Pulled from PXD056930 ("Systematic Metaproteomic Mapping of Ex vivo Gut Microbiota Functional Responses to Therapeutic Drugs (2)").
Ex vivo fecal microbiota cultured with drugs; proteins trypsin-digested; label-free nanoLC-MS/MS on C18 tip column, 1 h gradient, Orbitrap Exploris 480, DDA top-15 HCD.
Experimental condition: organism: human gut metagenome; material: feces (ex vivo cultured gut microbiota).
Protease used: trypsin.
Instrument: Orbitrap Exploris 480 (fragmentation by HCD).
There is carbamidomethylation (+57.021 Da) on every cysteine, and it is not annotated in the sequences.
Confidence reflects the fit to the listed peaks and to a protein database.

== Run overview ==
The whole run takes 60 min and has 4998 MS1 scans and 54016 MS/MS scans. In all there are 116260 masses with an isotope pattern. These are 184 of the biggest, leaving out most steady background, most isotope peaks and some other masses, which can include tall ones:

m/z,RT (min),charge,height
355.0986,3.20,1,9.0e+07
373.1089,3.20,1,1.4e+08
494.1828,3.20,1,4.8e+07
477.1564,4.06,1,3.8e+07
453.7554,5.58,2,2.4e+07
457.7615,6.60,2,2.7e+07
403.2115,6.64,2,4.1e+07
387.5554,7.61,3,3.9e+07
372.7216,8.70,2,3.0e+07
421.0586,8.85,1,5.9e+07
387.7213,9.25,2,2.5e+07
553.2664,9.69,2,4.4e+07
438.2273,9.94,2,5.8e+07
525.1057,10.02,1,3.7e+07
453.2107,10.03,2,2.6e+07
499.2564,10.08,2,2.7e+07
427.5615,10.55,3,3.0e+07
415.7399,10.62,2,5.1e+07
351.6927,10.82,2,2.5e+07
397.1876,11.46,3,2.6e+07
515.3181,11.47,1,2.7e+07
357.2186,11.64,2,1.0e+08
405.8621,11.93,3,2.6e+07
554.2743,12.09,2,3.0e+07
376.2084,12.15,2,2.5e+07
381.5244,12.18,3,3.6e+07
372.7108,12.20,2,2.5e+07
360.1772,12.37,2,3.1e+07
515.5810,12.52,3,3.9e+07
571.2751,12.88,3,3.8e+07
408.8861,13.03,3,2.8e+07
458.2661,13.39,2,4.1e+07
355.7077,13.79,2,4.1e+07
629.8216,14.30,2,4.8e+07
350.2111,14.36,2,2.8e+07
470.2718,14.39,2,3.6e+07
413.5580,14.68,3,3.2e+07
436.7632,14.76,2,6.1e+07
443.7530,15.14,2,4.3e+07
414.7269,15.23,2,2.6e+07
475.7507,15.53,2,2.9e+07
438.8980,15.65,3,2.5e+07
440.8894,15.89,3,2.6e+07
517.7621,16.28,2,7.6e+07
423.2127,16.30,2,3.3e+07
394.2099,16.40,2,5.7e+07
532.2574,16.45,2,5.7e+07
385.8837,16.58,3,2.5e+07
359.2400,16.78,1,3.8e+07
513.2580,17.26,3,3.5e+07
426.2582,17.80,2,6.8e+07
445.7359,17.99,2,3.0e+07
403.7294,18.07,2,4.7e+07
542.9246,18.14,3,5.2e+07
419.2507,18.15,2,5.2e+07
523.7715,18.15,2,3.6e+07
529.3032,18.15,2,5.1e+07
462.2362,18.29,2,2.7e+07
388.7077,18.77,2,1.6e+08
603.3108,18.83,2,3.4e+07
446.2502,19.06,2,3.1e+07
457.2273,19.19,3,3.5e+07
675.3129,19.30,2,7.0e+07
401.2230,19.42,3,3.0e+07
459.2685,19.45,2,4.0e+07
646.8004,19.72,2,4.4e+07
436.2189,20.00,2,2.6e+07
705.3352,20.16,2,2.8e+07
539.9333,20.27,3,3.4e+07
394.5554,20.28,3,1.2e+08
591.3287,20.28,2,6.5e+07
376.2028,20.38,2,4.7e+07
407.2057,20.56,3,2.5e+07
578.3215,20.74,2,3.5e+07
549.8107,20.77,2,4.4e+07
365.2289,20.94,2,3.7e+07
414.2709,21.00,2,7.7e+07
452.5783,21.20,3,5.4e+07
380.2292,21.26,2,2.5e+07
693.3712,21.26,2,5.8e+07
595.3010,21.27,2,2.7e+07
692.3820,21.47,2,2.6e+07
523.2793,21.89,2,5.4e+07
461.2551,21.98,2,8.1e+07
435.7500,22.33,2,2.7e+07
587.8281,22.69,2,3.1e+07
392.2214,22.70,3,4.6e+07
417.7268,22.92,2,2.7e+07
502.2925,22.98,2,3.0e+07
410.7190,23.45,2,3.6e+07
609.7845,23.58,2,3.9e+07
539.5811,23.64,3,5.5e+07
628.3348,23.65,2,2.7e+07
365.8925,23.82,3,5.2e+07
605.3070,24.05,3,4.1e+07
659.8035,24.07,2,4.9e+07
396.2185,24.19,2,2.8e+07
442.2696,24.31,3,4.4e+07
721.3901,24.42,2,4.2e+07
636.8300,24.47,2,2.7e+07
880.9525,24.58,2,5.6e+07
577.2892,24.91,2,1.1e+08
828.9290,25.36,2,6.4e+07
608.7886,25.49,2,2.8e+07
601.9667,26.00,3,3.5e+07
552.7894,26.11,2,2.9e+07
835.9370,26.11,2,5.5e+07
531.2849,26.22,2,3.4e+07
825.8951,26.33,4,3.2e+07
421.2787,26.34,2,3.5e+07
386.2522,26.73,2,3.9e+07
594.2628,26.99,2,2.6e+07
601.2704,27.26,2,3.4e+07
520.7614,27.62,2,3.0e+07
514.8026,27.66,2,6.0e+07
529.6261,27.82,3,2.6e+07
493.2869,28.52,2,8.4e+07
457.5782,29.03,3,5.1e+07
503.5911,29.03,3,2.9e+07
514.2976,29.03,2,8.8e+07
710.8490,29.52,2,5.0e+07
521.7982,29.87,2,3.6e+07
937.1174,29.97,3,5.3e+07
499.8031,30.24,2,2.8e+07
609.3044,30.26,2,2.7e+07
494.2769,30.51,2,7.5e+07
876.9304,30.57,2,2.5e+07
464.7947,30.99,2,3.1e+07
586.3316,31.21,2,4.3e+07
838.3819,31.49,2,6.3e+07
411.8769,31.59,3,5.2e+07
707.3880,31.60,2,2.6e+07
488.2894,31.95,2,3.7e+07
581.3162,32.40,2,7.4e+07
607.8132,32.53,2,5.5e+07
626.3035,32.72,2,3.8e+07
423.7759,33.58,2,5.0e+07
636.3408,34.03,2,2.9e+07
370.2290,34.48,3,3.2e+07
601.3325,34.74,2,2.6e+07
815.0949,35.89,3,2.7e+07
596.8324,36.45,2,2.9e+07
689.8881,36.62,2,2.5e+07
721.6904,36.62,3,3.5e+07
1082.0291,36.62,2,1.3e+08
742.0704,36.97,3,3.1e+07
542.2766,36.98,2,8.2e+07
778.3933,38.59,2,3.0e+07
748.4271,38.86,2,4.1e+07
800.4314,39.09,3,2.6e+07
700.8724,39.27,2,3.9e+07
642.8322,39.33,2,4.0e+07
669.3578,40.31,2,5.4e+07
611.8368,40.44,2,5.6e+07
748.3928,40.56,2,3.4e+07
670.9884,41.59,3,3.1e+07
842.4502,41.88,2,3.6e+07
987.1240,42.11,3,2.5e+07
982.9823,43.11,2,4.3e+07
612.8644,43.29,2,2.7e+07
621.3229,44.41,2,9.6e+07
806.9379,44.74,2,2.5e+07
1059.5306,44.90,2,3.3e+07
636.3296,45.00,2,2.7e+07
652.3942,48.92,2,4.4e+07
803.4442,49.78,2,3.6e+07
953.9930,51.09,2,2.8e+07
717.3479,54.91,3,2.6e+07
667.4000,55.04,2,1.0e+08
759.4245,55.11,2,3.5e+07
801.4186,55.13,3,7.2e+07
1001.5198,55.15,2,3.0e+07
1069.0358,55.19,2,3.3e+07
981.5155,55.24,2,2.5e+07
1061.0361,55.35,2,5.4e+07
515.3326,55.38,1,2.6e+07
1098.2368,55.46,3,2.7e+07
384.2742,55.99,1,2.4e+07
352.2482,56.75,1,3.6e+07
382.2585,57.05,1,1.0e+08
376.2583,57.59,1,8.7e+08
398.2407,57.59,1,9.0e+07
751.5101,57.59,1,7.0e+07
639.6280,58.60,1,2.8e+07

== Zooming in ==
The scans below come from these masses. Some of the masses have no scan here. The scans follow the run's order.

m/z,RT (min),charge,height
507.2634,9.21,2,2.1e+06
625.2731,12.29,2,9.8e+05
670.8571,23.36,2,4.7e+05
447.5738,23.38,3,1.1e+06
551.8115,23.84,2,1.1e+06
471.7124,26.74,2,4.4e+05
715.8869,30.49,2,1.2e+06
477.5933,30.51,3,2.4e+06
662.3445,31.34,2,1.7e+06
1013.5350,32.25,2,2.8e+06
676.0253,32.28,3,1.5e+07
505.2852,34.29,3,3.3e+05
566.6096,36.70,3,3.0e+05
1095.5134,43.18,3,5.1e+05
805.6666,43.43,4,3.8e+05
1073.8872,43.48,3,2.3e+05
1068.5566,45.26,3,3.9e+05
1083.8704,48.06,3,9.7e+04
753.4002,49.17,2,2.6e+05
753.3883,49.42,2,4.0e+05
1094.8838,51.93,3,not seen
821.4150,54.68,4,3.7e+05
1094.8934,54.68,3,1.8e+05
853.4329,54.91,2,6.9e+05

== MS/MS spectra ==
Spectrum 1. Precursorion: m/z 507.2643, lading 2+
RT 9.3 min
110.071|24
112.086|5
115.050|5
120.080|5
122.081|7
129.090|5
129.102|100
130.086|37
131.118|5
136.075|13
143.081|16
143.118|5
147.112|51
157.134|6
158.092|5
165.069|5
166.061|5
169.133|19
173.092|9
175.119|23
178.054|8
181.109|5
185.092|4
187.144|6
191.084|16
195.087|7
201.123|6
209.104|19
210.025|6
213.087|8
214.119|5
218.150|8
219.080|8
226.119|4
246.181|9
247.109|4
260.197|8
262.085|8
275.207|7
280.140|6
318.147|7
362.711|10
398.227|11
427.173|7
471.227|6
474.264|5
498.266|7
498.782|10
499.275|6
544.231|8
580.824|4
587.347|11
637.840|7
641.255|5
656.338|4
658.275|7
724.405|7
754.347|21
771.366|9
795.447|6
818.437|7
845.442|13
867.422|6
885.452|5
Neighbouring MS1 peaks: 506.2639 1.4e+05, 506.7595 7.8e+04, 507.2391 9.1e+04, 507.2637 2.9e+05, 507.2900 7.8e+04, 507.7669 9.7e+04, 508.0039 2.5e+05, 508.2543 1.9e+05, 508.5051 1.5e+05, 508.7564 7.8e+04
Peak assignments:
* 129.102 = y(1)-H2O
* 147.112 = y(1)
* 130.086 = y(1)-NH3
* 110.071 = H immonium
* 191.084 = a(2)
* 587.347 = y(6)
* 398.227 = y(8)++
* 362.711 = y(7)++
* 219.080 = b(2)
* 218.150 = y(2)
* 498.266 = precursor-H2O++
* 724.405 = y(7)
* 427.173 = b(4)
* 867.422 = b(9)
* 201.123 = y(2)-NH3
* 795.447 = y(8)
* 474.264 = y(5)
Candidate peptides:
1. SMAHIQAGAK	0.99

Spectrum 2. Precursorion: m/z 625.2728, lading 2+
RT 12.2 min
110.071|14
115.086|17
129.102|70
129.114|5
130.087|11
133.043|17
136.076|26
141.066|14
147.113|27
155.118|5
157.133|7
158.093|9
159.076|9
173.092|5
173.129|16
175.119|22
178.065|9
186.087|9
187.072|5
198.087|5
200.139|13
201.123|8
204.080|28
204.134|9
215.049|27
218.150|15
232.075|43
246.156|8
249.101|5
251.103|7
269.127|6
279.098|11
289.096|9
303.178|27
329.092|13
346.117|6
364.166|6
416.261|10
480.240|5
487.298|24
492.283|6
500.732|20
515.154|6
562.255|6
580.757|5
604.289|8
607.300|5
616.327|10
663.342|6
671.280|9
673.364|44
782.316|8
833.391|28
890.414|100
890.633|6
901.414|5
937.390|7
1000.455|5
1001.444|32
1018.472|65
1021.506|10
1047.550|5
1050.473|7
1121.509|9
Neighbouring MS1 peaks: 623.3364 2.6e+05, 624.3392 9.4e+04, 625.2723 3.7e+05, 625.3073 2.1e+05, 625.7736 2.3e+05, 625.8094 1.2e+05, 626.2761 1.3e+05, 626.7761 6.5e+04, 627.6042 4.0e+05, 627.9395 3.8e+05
Peak assignments:
* 890.414 = y(9)
* 1018.472 = y(10)
* 673.364 = y(7)
* 232.075 = b(2)
* 1001.444 = y(10)-NH3
* 833.391 = y(8)
* 204.080 = a(2)
* 303.178 = y(3)
* 487.298 = y(5)
* 175.119 = y(1)
* 500.732 = y(10)-H2O++
* 133.043 = C(cam) immonium
* 416.261 = y(4)
* 289.096 = int(CQ)
* 158.093 = y(1)-NH3
* 159.076 = int(GE-CO)
* 186.087 = int(QG)
* 246.156 = y(2)
* 346.117 = int(CQG)
* 187.072 = int(GE)
* 1000.455 = y(10)-H2O
* 129.114 = R immonium
Candidate peptides:
1. ACQGCGEALGAR	0.99

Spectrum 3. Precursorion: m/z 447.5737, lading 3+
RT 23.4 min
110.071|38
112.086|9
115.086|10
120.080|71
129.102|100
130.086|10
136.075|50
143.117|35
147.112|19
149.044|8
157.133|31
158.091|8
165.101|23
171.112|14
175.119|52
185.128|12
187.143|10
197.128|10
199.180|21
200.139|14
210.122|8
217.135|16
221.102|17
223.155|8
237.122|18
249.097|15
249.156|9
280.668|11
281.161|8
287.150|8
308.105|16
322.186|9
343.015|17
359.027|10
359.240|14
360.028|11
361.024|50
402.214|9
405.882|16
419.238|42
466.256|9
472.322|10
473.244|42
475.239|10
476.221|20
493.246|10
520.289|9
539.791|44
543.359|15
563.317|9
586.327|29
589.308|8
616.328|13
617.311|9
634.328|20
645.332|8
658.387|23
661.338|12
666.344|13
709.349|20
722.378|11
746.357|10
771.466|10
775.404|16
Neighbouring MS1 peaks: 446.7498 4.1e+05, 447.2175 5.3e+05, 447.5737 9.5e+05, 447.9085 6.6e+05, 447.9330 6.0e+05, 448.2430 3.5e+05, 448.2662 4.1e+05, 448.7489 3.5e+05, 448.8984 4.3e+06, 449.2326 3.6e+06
Peak assignments:
* 120.080 = F immonium
* 175.119 = y(1)
* 419.238 = y(3)
* 473.244 = y(8)-NH3++
* 110.071 = H immonium
* 476.221 = b(4)-NH3
* 634.328 = y(5)
* 493.246 = b(4)
* 475.239 = b(4)-H2O
* 112.086 = R-NH3 immonium
* 322.186 = y(2)
* 520.289 = y(4)
* 402.214 = y(3)-NH3
* 158.091 = y(1)-NH3
* 210.122 = y(3)++
* 589.308 = b(5)-NH3
Candidate peptides:
1. QIHNITNTPFR	0.99

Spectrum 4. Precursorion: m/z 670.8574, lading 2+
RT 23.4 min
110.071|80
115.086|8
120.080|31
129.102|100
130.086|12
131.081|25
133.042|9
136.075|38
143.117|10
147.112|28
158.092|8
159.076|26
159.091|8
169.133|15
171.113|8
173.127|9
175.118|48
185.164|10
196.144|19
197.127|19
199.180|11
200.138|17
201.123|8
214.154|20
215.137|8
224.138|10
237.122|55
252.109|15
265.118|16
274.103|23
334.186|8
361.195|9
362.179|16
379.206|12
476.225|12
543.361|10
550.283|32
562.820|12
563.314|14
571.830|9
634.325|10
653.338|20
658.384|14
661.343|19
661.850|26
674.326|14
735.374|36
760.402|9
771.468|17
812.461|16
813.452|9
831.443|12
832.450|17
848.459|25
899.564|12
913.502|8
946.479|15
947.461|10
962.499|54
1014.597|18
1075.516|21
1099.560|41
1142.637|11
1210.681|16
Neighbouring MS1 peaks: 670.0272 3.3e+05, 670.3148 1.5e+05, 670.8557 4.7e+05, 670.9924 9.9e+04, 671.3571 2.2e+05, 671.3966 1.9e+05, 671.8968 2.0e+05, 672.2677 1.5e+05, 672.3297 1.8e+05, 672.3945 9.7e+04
Peak assignments:
* 110.071 = H immonium
* 962.499 = y(8)
* 175.118 = y(1)
* 1099.560 = y(9)
* 735.374 = y(6)
* 550.283 = y(9)++
* 120.080 = F immonium
* 661.850 = precursor-H2O++
* 848.459 = y(7)
* 214.154 = a(2)
* 362.179 = b(3)-NH3
* 379.206 = b(3)
* 476.225 = b(4)-NH3
* 224.138 = b(2)-H2O
* 634.325 = y(5)
* 361.195 = b(3)-H2O
* 158.092 = y(1)-NH3
Candidate peptides:
1. QIHNITNTPFR	0.99

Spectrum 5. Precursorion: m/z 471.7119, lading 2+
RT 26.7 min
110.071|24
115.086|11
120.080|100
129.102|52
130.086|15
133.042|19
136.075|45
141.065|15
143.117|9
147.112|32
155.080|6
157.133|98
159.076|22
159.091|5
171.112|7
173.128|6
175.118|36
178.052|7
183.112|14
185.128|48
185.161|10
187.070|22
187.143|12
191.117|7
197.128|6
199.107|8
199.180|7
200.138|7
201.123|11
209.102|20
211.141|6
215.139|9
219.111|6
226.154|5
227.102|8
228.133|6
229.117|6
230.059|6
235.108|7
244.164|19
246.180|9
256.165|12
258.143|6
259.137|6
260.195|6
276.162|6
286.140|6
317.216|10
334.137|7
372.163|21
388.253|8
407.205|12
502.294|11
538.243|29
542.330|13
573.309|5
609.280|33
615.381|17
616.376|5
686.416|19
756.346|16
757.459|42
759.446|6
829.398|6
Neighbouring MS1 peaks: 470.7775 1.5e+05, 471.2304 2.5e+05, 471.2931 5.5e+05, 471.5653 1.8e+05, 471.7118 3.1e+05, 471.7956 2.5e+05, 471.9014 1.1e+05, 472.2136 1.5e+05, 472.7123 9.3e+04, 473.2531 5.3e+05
Peak assignments:
* 120.080 = F immonium
* 175.118 = y(1)
* 609.280 = y(5)
* 538.243 = y(4)
* 187.070 = b(2)
* 159.076 = a(2)
* 756.346 = y(6)
* 407.205 = y(3)
* 334.137 = b(3)
* 259.137 = y(2)-NH3
* 276.162 = y(2)
Candidate peptides:
1. ADFAMMTR	0.99

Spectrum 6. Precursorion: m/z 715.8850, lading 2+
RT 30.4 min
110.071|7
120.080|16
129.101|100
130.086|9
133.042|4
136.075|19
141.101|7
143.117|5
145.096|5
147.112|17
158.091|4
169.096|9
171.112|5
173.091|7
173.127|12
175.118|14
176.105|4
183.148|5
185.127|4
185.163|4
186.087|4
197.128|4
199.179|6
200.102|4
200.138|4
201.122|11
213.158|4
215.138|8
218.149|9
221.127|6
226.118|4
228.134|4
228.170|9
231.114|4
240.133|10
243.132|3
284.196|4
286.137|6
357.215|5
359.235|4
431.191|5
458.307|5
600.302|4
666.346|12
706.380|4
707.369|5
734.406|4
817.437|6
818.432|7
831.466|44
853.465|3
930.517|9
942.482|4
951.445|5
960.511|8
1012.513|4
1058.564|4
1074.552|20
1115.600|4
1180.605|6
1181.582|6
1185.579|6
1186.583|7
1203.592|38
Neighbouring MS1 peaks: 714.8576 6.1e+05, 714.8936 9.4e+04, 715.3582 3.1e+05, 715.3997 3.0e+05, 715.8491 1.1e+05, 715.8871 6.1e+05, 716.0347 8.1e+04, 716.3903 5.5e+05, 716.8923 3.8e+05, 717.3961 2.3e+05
Peak assignments:
* 831.466 = y(7)
* 1203.592 = y(10)
* 1074.552 = y(9)
* 120.080 = F immonium
* 175.118 = y(1)
* 666.346 = y(11)++
* 228.170 = b(2)
* 960.511 = y(8)
* 1186.583 = y(10)-NH3
* 1185.579 = y(10)-H2O
* 357.215 = b(3)
* 707.369 = precursor-NH3++
* 458.307 = y(4)
* 600.302 = b(5)
* 284.196 = int(VAL)
* 734.406 = y(6)
* 158.091 = y(1)-NH3
* 359.235 = y(3)
Candidate peptides:
1. VKENEPFEVALR	0.99

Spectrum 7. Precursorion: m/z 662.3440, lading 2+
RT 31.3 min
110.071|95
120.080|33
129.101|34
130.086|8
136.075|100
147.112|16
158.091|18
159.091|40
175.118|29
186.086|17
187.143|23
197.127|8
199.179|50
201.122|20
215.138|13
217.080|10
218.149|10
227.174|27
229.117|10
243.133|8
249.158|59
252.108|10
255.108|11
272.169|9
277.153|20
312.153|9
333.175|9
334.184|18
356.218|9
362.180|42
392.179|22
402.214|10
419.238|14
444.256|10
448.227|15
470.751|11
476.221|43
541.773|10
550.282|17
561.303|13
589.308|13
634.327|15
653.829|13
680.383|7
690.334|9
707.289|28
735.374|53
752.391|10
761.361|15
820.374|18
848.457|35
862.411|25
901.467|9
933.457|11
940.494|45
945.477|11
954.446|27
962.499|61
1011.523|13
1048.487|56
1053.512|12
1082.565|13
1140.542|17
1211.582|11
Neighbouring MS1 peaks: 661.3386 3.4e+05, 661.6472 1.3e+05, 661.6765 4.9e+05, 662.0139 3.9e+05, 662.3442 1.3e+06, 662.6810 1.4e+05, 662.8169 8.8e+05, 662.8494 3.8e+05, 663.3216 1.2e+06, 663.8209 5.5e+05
Relative to scan 3, this peptide measures about 17.03 Da lighter. Shared peaks include that scan's y(1), y(3) and y(5). Moved by the same mass: that scan's b(4) to 476.221.
Peak assignments:
* 110.071 = H immonium
* 962.499 = y(8)
* 735.374 = y(6)
* 476.221 = b(4)
* 362.180 = b(3)
* 848.457 = y(7)
* 120.080 = F immonium
* 175.118 = y(1)
* 334.184 = a(3)
* 158.091 = y(1)-NH3
* 550.282 = y(9)++
* 634.327 = y(5)
* 448.227 = a(4)
* 419.238 = y(3)
* 653.829 = precursor-NH3++
* 589.308 = b(5)
* 945.477 = y(8)-NH3
* 402.214 = y(3)-NH3
* 541.773 = y(9)-NH3++
* 197.127 = a(2)
Candidate peptides:
1. (pyro)-QIHNITNTPFR	0.99

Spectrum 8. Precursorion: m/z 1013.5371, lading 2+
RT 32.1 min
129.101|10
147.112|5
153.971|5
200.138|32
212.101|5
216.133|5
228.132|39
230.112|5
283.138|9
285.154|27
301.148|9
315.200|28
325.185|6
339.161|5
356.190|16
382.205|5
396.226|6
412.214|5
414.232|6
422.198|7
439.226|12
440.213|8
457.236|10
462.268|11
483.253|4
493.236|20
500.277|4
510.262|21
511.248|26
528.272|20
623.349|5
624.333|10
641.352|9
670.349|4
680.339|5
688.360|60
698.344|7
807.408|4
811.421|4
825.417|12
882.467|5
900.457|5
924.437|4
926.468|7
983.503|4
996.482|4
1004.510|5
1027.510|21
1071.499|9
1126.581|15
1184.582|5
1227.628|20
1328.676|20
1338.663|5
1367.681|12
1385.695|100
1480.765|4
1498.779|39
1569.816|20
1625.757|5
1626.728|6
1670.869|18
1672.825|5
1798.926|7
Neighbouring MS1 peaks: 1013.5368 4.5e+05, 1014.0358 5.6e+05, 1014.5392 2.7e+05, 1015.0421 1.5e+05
Peak assignments:
* 1385.695 = y(13)
* 688.360 = y(6)
* 228.132 = b(2)
* 1498.779 = y(14)
* 200.138 = a(2)
* 315.200 = y(3)
* 285.154 = b(3)
* 511.248 = b(6)-NH3
* 510.262 = b(6)-H2O
* 1027.510 = y(9)
* 1569.816 = y(15)
* 528.272 = b(6)
* 1328.676 = y(12)
* 1227.628 = y(11)
* 1670.869 = y(16)
* 356.190 = b(4)
* 1126.581 = y(10)
* 1367.681 = y(13)-H2O
* 825.417 = y(7)
* 439.226 = b(5)-H2O
* 462.268 = y(4)
* 129.101 = y(1)-H2O
* 457.236 = b(5)
* 624.333 = b(7)-NH3
* 641.352 = b(7)
* 301.148 = int(GATA)
* 440.213 = b(5)-NH3
* 926.468 = y(8)
* 1798.926 = y(18)
* 339.161 = b(4)-NH3
* 147.112 = y(1)
* 882.467 = b(10)-H2O
* 230.112 = int(GAT)
* 212.101 = int(GAT-H2O)
* 623.349 = b(7)-H2O
* 500.277 = a(6)
* 807.408 = y(7)-H2O
* 1480.765 = y(14)-H2O
* 670.349 = y(6)-H2O
Candidate peptides:
1. NLGATAIGTTVTTHPEFPAK	0.99

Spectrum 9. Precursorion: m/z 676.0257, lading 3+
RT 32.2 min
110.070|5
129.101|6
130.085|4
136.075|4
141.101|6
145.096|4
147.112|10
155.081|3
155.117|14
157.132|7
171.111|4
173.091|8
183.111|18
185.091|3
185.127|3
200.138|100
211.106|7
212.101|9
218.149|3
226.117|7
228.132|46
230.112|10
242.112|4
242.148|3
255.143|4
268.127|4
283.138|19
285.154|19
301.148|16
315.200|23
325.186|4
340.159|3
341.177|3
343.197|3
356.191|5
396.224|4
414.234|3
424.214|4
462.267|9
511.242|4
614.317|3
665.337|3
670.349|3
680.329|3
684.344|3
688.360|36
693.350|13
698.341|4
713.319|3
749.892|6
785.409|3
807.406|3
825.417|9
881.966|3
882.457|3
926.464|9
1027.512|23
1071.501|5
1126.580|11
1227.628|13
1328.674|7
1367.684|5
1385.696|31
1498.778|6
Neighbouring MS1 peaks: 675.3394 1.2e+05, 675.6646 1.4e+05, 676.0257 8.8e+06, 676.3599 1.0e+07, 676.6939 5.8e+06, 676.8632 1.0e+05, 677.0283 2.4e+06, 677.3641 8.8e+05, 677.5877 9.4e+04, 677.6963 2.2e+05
Same neutral mass as scan 8, in a different charge state and at about the same time. Shared peaks include that scan's y(7), y(8), y(9), y(10), y(11), y(12), y(13) and y(14).
Peak assignments:
* 200.138 = a(2)
* 228.132 = b(2)
* 688.360 = y(6)
* 1385.696 = y(13)
* 315.200 = y(3)
* 1027.512 = y(9)
* 285.154 = b(3)
* 301.148 = int(GATA)
* 693.350 = y(13)++
* 1227.628 = y(11)
* 1126.580 = y(10)
* 147.112 = y(1)
* 230.112 = int(GAT)
* 212.101 = int(GAT-H2O)
* 462.267 = y(4)
* 926.464 = y(8)
* 825.417 = y(7)
* 173.091 = int(AT)
* 1328.674 = y(12)
* 211.106 = b(2)-NH3
* 157.132 = int(AI-CO)
* 129.101 = y(1)-H2O
* 1498.778 = y(14)
* 749.892 = y(14)++
* 110.070 = H immonium
* 1367.684 = y(13)-H2O
* 356.191 = b(4)
* 145.096 = int(AT-CO)
* 130.085 = y(1)-NH3
* 268.127 = b(3)-NH3
* 171.111 = int(LG)
* 511.242 = b(6)-NH3
* 155.081 = int(AT-H2O)
* 218.149 = y(2)
* 340.159 = int(TTH)
* 785.409 = y(15)++
* 614.317 = y(11)++
* 185.127 = int(AI)
* 670.349 = precursor-NH3+++
* 242.148 = int(LGA)
* 882.457 = b(10)-H2O
* 684.344 = y(13)-H2O++
* 807.406 = y(7)-H2O
* 343.197 = int(LGAT)
Candidate peptides:
1. NLGATAIGTTVTTHPEFPAK	0.99

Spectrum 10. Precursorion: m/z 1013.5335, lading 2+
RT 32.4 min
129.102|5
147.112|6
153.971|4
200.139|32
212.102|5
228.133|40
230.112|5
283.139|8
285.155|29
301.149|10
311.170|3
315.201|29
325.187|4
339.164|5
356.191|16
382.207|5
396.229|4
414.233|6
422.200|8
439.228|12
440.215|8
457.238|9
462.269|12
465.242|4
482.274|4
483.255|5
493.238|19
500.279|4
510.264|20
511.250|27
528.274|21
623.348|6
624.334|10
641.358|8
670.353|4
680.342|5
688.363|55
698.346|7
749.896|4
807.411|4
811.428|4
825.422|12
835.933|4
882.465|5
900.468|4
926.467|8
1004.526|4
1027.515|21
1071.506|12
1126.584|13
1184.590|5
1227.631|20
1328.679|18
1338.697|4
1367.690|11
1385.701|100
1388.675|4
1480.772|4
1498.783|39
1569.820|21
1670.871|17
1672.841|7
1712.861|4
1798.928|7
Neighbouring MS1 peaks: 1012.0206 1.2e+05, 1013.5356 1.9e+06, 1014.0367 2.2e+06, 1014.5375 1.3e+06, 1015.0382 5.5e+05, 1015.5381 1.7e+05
The same neutral mass as scan 9, in a different charge state and at about the same time. Shared peaks include that scan's y(8), y(9), y(10), y(11), y(12), y(13), y(14) and y(14)++.
Peak assignments:
* 1385.701 = y(13)
* 688.363 = y(6)
* 228.133 = b(2)
* 1498.783 = y(14)
* 200.139 = a(2)
* 315.201 = y(3)
* 285.155 = b(3)
* 511.250 = b(6)-NH3
* 1027.515 = y(9)
* 528.274 = b(6)
* 1569.820 = y(15)
* 1227.631 = y(11)
* 510.264 = b(6)-H2O
* 1328.679 = y(12)
* 1670.871 = y(16)
* 356.191 = b(4)
* 1126.584 = y(10)
* 439.228 = b(5)-H2O
* 825.422 = y(7)
* 462.269 = y(4)
* 1367.690 = y(13)-H2O
* 624.334 = b(7)-NH3
* 301.149 = int(GATA)
* 457.238 = b(5)
* 926.467 = y(8)
* 641.358 = b(7)
* 440.215 = b(5)-NH3
* 1798.928 = y(18)
* 147.112 = y(1)
* 623.348 = b(7)-H2O
* 230.112 = int(GAT)
* 339.164 = b(4)-NH3
* 129.102 = y(1)-H2O
* 882.465 = b(10)-H2O
* 212.102 = int(GAT-H2O)
* 900.468 = b(10)
* 807.411 = y(7)-H2O
* 1004.526 = precursor-H2O++
* 1338.697 = b(14)
* 500.279 = a(6)
* 1480.772 = y(14)-H2O
* 670.353 = y(6)-H2O
* 835.933 = y(16)++
* 749.896 = y(14)++
Candidate peptides:
1. NLGATAIGTTVTTHPEFPAK	0.99

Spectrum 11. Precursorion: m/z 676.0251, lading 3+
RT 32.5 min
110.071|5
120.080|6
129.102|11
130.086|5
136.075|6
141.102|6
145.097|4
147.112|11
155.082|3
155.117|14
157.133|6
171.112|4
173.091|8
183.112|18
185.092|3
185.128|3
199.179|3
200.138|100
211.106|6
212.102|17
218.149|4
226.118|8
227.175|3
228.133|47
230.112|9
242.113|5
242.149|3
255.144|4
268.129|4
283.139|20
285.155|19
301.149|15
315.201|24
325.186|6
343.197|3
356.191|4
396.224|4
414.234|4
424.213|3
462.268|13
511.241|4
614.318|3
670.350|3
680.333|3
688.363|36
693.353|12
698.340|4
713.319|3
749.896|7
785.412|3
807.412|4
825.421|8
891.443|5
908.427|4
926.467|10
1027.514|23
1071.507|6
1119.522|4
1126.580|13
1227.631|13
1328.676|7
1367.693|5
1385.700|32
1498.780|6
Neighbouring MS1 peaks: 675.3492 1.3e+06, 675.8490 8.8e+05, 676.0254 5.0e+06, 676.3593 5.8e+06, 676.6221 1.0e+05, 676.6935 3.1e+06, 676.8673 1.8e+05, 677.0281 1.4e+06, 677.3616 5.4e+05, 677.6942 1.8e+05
The same neutral mass as scan 10, in a different charge state and at about the same time. Shared peaks include scan 10's y(8), y(9), y(10), y(11), y(12), y(13), y(14) and y(14)++.
Peak assignments:
* 200.138 = a(2)
* 228.133 = b(2)
* 688.363 = y(6)
* 1385.700 = y(13)
* 315.201 = y(3)
* 1027.514 = y(9)
* 285.155 = b(3)
* 212.102 = int(GAT-H2O)
* 301.149 = int(GATA)
* 1126.580 = y(10)
* 462.268 = y(4)
* 1227.631 = y(11)
* 693.353 = y(13)++
* 147.112 = y(1)
* 129.102 = y(1)-H2O
* 926.467 = y(8)
* 230.112 = int(GAT)
* 825.421 = y(7)
* 173.091 = int(AT)
* 749.896 = y(14)++
* 1328.676 = y(12)
* 211.106 = b(2)-NH3
* 120.080 = F immonium
* 157.133 = int(AI-CO)
* 1498.780 = y(14)
* 110.071 = H immonium
* 130.086 = y(1)-NH3
* 1367.693 = y(13)-H2O
* 356.191 = b(4)
* 145.097 = int(AT-CO)
* 171.112 = int(LG)
* 268.129 = b(3)-NH3
* 218.149 = y(2)
* 807.412 = y(7)-H2O
* 785.412 = y(15)++
* 614.318 = y(11)++
* 670.350 = precursor-NH3+++
* 242.149 = int(LGA)
* 155.082 = int(AT-H2O)
* 185.128 = int(AI)
* 343.197 = int(LGAT)
Candidate peptides:
1. NLGATAIGTTVTTHPEFPAK	0.99

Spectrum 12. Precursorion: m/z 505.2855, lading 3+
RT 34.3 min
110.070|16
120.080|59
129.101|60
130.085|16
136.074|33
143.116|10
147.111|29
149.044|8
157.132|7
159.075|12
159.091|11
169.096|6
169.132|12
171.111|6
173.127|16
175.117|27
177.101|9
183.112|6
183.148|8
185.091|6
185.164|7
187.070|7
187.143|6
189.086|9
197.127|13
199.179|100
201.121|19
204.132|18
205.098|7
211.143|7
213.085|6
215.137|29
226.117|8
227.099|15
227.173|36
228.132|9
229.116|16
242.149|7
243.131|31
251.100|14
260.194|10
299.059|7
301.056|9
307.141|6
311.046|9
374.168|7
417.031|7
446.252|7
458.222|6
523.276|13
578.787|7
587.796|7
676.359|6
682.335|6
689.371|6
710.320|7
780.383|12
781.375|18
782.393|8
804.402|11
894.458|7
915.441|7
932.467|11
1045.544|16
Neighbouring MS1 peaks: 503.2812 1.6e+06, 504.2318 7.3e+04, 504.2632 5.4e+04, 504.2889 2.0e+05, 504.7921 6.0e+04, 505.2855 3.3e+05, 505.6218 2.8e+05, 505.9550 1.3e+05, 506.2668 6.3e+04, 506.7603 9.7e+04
Peak assignments:
* 199.179 = a(2)
* 129.101 = y(1)-H2O
* 227.173 = b(2)
* 147.111 = y(1)
* 204.132 = y(2)
* 130.085 = y(1)-NH3
* 1045.544 = y(9)
* 523.276 = y(9)++
* 932.467 = y(8)
* 804.402 = y(7)
* 578.787 = y(10)-H2O++
* 446.252 = y(4)
* 915.441 = y(8)-NH3
* 587.796 = y(10)++
* 689.371 = y(6)
* 458.222 = y(8)-NH3++
Candidate peptides:
1. LLLELQDDKIEGK	0.99

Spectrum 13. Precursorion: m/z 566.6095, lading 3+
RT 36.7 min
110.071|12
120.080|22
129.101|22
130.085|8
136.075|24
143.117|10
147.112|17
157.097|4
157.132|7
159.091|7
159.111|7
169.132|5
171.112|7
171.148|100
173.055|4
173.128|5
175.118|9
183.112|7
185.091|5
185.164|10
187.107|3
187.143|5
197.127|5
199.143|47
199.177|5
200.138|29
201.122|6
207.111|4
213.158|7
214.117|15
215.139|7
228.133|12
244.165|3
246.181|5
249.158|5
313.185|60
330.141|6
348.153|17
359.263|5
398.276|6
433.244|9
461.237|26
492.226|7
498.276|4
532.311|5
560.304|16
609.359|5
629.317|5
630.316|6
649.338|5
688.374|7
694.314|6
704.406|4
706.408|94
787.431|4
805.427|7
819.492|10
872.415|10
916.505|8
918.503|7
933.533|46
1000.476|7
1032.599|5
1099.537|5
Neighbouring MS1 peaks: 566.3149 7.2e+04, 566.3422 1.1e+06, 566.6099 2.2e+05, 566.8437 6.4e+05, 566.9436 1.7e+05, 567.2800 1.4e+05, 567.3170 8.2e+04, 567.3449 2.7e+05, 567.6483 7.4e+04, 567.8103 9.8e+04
Peak assignments:
* 110.071 = H immonium
* 872.415 = y(7)
* 175.118 = y(1)
* 492.226 = y(8)-NH3++
* 1000.476 = y(8)
* 159.091 = W immonium
* 1099.537 = y(9)
* 629.317 = y(5)
* 498.276 = y(4)
* 173.055 = b(2)
Candidate peptides:
1. DGQQAVVQGWMHSVR	0.90

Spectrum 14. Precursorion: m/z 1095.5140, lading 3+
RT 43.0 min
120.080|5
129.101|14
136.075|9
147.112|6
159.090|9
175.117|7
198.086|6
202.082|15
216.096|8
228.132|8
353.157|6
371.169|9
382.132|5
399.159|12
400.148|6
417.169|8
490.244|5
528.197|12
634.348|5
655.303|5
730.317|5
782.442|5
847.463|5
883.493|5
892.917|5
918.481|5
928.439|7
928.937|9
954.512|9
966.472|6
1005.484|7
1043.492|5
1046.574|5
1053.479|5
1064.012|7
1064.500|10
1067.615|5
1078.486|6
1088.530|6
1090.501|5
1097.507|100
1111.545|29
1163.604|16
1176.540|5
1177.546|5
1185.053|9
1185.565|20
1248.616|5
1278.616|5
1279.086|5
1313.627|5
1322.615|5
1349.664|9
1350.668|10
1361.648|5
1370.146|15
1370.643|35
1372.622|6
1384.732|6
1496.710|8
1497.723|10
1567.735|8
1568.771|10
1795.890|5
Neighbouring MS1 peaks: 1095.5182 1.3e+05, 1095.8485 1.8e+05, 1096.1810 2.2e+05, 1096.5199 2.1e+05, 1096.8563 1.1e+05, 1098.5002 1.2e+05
Peak assignments:
* 1370.643 = y(24)++ isotope
* 1111.545 = y(20)++
* 1185.565 = y(21)++ isotope
* 202.082 = b(2)
* 1370.146 = y(24)++
* 129.101 = y(1)-H2O
* 399.159 = b(4)-H2O
* 528.197 = b(5)-H2O
* 1497.723 = y(13) isotope
* 1350.668 = y(12) isotope
* 1349.664 = y(12)
* 371.169 = int(PSW)
* 159.090 = W immonium
* 136.075 = Y immonium
* 1185.053 = y(21)++
* 417.169 = b(4)
* 1496.710 = y(13)
* 1005.484 = y(18)++
* 353.157 = int(PSW-H2O)
* 147.112 = y(1)
* 400.148 = b(4)-NH3
* 1361.648 = y(24)-NH3++
* 730.317 = int(PSWFPD)
* 1046.574 = y(9)
* 1248.616 = y(11)
* 634.348 = y(5)
* 1176.540 = y(21)-NH3++
* 847.463 = y(7)
* 120.080 = F immonium
Candidate peptides:
1. SNNTEPSWFPDSQNLAFTSDQAGRPQVYK	0.90

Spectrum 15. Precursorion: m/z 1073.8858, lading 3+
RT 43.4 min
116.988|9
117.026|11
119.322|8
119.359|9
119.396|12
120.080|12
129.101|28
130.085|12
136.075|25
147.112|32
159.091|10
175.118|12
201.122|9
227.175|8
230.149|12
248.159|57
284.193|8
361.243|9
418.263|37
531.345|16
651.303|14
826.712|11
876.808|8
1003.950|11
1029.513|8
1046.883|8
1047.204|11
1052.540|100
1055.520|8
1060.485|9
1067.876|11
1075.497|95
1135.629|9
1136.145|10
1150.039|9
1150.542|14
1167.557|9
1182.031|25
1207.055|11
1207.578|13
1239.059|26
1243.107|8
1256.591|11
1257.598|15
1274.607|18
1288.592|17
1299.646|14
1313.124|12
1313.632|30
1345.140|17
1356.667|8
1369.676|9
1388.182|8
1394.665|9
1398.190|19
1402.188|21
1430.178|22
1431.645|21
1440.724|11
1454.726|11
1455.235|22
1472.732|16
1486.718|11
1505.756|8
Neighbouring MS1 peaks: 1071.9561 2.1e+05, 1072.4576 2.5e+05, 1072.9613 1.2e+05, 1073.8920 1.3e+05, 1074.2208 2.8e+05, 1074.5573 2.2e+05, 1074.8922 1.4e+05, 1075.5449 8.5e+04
Peak assignments:
* 1052.540 = precursor-CH4SO+++
* 248.159 = y(2)
* 418.263 = y(4)
* 147.112 = y(1)
* 129.101 = y(1)-H2O
* 1239.059 = b(22)++
* 1182.031 = b(21)++
* 136.075 = Y immonium
* 1430.178 = b(26)++
* 1345.140 = b(24)++
* 1288.592 = b(23)++
* 531.345 = y(5)
* 230.149 = y(2)-H2O
* 130.085 = y(1)-NH3
* 1067.876 = precursor-H2O+++
* 1486.718 = b(27)++
* 1135.629 = y(10)
* 361.243 = y(3)
* 201.122 = y(4)-NH3++
* 284.193 = int(LLG)
Candidate peptides:
1. SEM(ox)LDENDRVVAQGLRPASYDNVLLGITK	0.90

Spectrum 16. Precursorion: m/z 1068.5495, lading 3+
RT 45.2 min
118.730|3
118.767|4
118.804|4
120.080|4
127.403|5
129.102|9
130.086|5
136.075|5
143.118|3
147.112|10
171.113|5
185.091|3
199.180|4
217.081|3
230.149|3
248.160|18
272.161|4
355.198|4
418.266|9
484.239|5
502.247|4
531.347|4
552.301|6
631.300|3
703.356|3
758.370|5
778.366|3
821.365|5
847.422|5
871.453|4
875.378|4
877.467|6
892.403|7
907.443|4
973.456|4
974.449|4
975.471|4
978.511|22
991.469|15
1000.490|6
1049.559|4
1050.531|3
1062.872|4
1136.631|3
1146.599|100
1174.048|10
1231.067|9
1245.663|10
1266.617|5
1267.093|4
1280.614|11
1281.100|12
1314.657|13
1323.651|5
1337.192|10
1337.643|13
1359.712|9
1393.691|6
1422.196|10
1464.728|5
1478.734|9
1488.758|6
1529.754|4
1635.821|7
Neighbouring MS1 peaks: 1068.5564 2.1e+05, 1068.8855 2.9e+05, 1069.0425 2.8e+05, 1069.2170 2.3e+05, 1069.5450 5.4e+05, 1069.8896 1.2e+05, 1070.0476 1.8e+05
Against scan 15, this peptide measures about 16.01 Da lighter. Recurring here: that scan's y(1), y(2), y(4) and y(5). Moved by the same mass, divided by the ion's charge: scan 15's b(21)++ to 1174.048, b(22)++ to 1231.067, b(23)++ to 1280.614, b(26)++ to 1422.196, b(27)++ to 1478.734.
Peak assignments:
* 248.160 = y(2)
* 1280.614 = b(23)++
* 147.112 = y(1)
* 1422.196 = b(26)++
* 1174.048 = b(21)++
* 1478.734 = b(27)++
* 418.266 = y(4)
* 129.102 = y(1)-H2O
* 1231.067 = b(22)++
* 1393.691 = b(25)++
* 136.075 = Y immonium
* 130.086 = y(1)-NH3
* 1062.872 = precursor-NH3+++
* 531.347 = y(5)
* 907.443 = b(16)++
* 217.081 = b(2)
* 230.149 = y(2)-H2O
Candidate peptides:
1. SEMLDENDRVVAQGLRPASYDNVLLGITK	0.90
Probable co-eluting peptide: AVTTEFENVPAPSLEYLEK/2 at m/z 1069.03, with b(2) 171.113, b(3) 272.161, b(5) 502.247, y(4) 552.301, b(8) 892.403, y(8) 978.511, b(9) 991.469, y(10) 1146.599, y(11) 1245.663, y(12) 1359.712, y(13) 1488.758, y(14) 1635.821

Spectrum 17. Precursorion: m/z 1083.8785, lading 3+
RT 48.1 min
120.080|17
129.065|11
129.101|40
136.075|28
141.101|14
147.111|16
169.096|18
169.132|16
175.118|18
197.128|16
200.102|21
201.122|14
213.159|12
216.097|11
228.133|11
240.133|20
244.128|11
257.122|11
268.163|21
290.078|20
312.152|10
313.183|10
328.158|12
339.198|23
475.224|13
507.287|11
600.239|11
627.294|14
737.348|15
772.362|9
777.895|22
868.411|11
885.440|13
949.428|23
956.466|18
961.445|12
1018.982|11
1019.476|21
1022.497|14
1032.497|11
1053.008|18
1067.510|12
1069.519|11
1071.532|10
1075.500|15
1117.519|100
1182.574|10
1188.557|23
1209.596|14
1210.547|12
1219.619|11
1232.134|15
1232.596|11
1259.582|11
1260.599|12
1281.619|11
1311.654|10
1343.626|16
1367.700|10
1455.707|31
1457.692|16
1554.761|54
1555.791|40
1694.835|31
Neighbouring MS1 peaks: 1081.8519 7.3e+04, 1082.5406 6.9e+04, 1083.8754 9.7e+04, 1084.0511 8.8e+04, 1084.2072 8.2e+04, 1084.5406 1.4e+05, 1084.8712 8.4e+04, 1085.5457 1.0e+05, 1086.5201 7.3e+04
Peak assignments: -
Candidate peptides: no confident match

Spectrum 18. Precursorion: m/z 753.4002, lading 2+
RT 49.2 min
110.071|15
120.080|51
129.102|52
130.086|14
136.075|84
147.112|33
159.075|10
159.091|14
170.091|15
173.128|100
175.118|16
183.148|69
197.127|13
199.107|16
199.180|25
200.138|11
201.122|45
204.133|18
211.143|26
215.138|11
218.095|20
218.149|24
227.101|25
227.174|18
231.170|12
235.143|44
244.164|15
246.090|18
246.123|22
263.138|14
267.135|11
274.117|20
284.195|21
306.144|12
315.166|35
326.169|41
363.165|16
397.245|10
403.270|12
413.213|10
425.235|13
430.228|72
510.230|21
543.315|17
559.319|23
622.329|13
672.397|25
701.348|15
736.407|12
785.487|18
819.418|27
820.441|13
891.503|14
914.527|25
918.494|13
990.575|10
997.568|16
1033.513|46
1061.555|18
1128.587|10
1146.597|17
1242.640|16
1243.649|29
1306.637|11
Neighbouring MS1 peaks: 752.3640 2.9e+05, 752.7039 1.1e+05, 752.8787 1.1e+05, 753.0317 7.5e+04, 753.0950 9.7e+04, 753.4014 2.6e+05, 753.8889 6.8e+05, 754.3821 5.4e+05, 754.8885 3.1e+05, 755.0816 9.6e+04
Peak assignments:
* 136.075 = Y immonium
* 430.228 = y(4)
* 129.102 = y(1)-H2O
* 120.080 = F immonium
* 1033.513 = y(9)
* 235.143 = a(2)
* 326.169 = int(PID)
* 315.166 = y(3)-H2O
* 147.112 = y(1)
* 1243.649 = y(11)
* 819.418 = y(7)
* 204.133 = y(2)
* 1146.597 = y(10)
* 543.315 = y(5)
* 701.348 = int(PIDVFE)
* 130.086 = y(1)-NH3
* 263.138 = b(2)
* 622.329 = y(11)++
* 425.235 = int(PIDV)
* 918.494 = y(8)
* 1128.587 = y(10)-H2O
Candidate peptides:
1. VYPIDVFELPEGK	0.99
Probable co-eluting peptide: TVNMM(ox)ELINNIAK/2 at m/z 753.89, with b(2) 201.122, y(2) 218.149, y(5) 559.319, y(6) 672.397, y(7) 785.487, y(8) 914.527, y(9) 1061.555, y(11) 1306.637

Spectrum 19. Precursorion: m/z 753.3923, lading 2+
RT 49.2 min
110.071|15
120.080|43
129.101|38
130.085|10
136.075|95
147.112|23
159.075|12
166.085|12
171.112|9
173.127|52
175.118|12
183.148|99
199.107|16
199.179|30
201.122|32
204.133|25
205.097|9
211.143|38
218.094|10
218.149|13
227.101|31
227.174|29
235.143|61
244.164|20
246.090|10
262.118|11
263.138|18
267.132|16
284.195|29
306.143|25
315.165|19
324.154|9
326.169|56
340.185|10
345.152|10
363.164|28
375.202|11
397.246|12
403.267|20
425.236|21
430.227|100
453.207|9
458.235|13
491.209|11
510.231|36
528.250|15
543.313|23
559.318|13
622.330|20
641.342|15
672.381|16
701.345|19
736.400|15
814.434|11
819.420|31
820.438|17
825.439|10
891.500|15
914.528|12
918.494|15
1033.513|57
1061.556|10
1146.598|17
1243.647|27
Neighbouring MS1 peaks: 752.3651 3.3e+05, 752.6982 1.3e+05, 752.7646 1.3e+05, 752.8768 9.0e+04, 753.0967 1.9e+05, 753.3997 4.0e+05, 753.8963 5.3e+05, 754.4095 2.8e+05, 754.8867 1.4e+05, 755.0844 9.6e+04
The same precursor as scan 18 and at about the same time. Shared peaks include that scan's y(4), y(5), y(7), y(8), y(9), y(10), y(11) and y(11)++.
Peak assignments:
* 430.227 = y(4)
* 136.075 = Y immonium
* 235.143 = a(2)
* 1033.513 = y(9)
* 326.169 = int(PID)
* 120.080 = F immonium
* 129.101 = y(1)-H2O
* 819.420 = y(7)
* 1243.647 = y(11)
* 204.133 = y(2)
* 147.112 = y(1)
* 543.313 = y(5)
* 425.236 = int(PIDV)
* 622.330 = y(11)++
* 701.345 = int(PIDVFE)
* 315.165 = y(3)-H2O
* 263.138 = b(2)
* 1146.598 = y(10)
* 918.494 = y(8)
* 491.209 = int(DVFE)
* 130.085 = y(1)-NH3
* 340.185 = int(ELP)
Candidate peptides:
1. VYPIDVFELPEGK	0.90

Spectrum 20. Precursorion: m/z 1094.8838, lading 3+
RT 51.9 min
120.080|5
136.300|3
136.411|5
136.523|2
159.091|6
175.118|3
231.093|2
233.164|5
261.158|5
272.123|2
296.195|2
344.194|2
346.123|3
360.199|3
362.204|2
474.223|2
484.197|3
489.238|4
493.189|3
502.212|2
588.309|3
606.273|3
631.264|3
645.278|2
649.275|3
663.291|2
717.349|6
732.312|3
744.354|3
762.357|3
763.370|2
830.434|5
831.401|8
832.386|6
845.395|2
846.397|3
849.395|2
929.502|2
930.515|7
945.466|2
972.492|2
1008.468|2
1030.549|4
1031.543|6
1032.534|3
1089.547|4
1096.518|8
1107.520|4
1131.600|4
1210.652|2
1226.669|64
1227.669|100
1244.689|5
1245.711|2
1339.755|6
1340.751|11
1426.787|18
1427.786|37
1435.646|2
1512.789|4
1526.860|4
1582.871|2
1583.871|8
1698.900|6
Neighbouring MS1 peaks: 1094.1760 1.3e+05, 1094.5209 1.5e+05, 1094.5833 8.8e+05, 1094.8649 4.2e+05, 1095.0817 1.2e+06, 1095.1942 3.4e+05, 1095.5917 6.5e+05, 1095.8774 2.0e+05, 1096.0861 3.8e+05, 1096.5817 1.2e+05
Peak assignments:
* 1107.520 = y(10)
* 175.118 = y(1)
* 1435.646 = y(13)
* 945.466 = y(17)++
* 1008.468 = y(9)
Candidate peptides:
1. SSLGAVQNRLEHTINNLDNVVENTTTAESR	0.60
Probable co-eluting peptide: IFTEDGVSIPVTVIEVEANR/2 at m/z 1094.58, with b(2) 261.158, y(3) 360.199, b(3) 362.204, y(4) 489.238, y(5) 588.309, b(5) 606.273, b(6) 663.291, y(6) 717.349, y(7) 830.434, b(8) 849.395, y(8) 929.502, y(9) 1030.549, y(11) 1226.669, y(12) 1339.755, y(13) 1426.787, y(15) 1582.871

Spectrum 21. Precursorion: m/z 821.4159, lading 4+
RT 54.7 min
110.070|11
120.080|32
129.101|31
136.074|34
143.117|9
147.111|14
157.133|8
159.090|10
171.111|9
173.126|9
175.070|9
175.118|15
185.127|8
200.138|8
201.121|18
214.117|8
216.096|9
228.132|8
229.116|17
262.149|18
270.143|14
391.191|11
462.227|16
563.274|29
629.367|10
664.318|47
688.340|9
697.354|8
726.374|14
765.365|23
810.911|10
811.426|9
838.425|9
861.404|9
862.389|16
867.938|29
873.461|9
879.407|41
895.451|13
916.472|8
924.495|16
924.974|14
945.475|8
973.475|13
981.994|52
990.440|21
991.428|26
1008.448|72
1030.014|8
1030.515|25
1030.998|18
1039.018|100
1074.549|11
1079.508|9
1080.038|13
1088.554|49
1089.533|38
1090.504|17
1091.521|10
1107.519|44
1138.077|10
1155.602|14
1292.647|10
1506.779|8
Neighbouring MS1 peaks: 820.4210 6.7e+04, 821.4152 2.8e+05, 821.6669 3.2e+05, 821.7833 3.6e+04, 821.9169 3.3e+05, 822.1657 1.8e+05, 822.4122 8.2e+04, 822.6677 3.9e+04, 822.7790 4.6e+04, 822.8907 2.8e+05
Peak assignments:
* 1039.018 = b(19)++
* 1008.448 = y(9)
* 981.994 = b(18)++
* 1088.554 = b(20)++
* 664.318 = y(6)
* 1107.519 = y(10)
* 879.407 = y(8)
* 867.938 = b(16)++
* 563.274 = y(5)
* 991.428 = y(9)-NH3
* 1030.515 = b(19)-NH3++
* 765.365 = y(7)
* 990.440 = y(9)-H2O
* 262.149 = y(2)
* 201.121 = int(SL)
* 1090.504 = y(10)-NH3
* 229.116 = int(LD)
* 462.227 = y(4)
* 862.389 = y(8)-NH3
* 924.495 = b(17)++
* 175.118 = y(1)
* 270.143 = b(3)-H2O
* 1155.602 = b(11)
* 1080.038 = b(20)-NH3++
* 973.475 = b(18)-NH3++
* 110.070 = H immonium
* 391.191 = y(3)
* 1138.077 = b(21)++
* 1292.647 = b(12)
* 810.911 = b(15)++
* 173.126 = int(SL-CO)
* 171.111 = int(LG)
* 175.070 = b(2)
* 861.404 = y(8)-H2O
* 216.096 = int(NT)
* 688.340 = b(13)-H2O++
* 143.117 = int(LG-CO)
* 1030.014 = b(19)-H2O++
* 200.138 = int(VQ-CO)
* 1506.779 = b(14)
* 228.132 = int(VQ)
* 214.117 = int(NV)
* 697.354 = b(13)++
Candidate peptides:
1. SSLGAVQNRLEHTINNLDNVVENTTTAESR	0.99

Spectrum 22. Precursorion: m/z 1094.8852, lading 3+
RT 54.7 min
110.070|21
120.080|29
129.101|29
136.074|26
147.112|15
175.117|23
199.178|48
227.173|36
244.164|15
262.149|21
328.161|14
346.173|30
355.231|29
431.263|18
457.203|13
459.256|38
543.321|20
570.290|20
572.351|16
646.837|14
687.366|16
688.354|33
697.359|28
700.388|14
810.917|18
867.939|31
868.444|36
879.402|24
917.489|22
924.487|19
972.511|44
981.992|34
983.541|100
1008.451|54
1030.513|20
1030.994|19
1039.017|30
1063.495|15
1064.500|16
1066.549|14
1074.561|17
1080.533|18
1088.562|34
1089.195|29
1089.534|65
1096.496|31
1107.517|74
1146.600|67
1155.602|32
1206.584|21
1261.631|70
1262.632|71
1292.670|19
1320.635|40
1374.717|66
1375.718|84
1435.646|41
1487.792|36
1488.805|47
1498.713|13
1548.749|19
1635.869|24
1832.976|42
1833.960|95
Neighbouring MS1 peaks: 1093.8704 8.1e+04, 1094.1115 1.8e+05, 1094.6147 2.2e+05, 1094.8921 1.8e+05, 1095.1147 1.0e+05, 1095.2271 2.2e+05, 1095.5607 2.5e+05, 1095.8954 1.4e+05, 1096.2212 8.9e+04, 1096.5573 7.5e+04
The same neutral mass as scan 21, at another charge and at about the same time. Recurring here: scan 21's b(18)++, b(19)++, b(20)++, y(1), y(2), y(8), y(9) and y(10).
Peak assignments:
* 1375.718 = b(13)-H2O
* 1107.517 = y(10)
* 1089.534 = precursor-NH3+++ isotope
* 1008.451 = y(9)
* 1488.805 = b(14)-H2O
* 1435.646 = y(13)
* 1320.635 = y(12)
* 868.444 = b(16)++ isotope
* 1088.562 = b(20)++
* 981.992 = b(18)++
* 688.354 = b(13)-H2O++
* 1155.602 = b(11)
* 867.939 = b(16)++
* 1039.017 = b(19)++
* 1089.195 = precursor-NH3+++
* 697.359 = b(13)++
* 879.402 = y(8)
* 175.117 = y(1)
* 110.070 = H immonium
* 262.149 = y(2)
* 1206.584 = y(11)
* 1030.513 = b(19)-NH3++
* 1292.670 = b(12)
* 1548.749 = y(14)
* 924.487 = b(17)++
* 810.917 = b(15)++
* 1064.500 = y(19)++
* 646.837 = b(12)++
* 457.203 = int(NNLD)
Candidate peptides:
1. SSLGAVQNRLEHTINNLDNVVENTTTAESR	0.90

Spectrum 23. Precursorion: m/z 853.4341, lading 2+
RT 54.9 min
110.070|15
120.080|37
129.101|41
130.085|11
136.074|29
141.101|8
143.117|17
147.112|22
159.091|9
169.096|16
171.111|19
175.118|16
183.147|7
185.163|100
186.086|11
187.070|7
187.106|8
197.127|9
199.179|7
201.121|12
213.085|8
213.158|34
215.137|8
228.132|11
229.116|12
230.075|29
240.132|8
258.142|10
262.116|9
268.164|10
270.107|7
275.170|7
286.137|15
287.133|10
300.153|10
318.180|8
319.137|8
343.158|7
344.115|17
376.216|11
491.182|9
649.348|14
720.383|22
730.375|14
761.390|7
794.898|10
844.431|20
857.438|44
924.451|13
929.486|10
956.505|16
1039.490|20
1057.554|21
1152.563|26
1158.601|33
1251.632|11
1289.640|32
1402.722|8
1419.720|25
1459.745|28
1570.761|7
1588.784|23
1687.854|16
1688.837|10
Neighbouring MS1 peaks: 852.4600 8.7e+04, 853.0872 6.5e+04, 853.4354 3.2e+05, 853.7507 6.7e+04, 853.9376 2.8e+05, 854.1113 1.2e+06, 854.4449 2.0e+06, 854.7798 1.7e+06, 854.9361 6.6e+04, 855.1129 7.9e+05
Peak assignments:
* 136.074 = Y immonium
* 1152.563 = y(9)
* 1419.720 = y(12)
* 1039.490 = y(8)
* 175.118 = y(1)
* 924.451 = y(7)
* 1251.632 = y(10)
* 186.086 = b(2)
* 287.133 = b(3)
* 270.107 = b(3)-NH3
* 761.390 = y(6)
Candidate peptides:
1. QGTPAVIDYLVDQMR	0.99
Probable co-eluting peptide: VINDNFGIVEGLMTTVHATTATQK/3 at m/z 854.11, with y(1) 147.112, b(2) 213.158, y(2) 275.170, y(3) 376.216, y(6) 649.348, y(7) 720.383, y(8) 857.438, y(9) 956.505, y(10) 1057.554, y(11) 1158.601, y(12) 1289.640, y(13) 1402.722, y(14) 1459.745, y(15) 1588.784, y(16) 1687.854

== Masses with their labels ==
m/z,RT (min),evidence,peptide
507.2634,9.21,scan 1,SMAHIQAGAK
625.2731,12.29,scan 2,ACQGCGEALGAR
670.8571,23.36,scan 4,QIHNITNTPFR
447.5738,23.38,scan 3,QIHNITNTPFR
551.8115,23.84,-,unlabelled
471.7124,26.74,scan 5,ADFAMMTR
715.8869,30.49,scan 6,VKENEPFEVALR
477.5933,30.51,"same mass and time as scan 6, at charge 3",VKENEPFEVALR
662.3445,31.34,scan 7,(pyro)-QIHNITNTPFR
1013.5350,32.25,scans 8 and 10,NLGATAIGTTVTTHPEFPAK
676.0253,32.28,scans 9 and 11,NLGATAIGTTVTTHPEFPAK
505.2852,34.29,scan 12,LLLELQDDKIEGK
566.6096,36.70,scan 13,DGQQAVVQGWMHSVR
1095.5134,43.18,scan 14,SNNTEPSWFPDSQNLAFTSDQAGRPQVYK
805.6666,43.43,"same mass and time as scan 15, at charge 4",SEM(ox)LDENDRVVAQGLRPASYDNVLLGITK
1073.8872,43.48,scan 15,SEM(ox)LDENDRVVAQGLRPASYDNVLLGITK
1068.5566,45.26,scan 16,SEMLDENDRVVAQGLRPASYDNVLLGITK
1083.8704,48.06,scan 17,unlabelled
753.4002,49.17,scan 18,VYPIDVFELPEGK
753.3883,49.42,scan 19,VYPIDVFELPEGK
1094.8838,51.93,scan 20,SSLGAVQNRLEHTINNLDNVVENTTTAESR (uncertain)
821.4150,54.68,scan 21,SSLGAVQNRLEHTINNLDNVVENTTTAESR
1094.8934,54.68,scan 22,SSLGAVQNRLEHTINNLDNVVENTTTAESR
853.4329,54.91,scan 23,QGTPAVIDYLVDQMR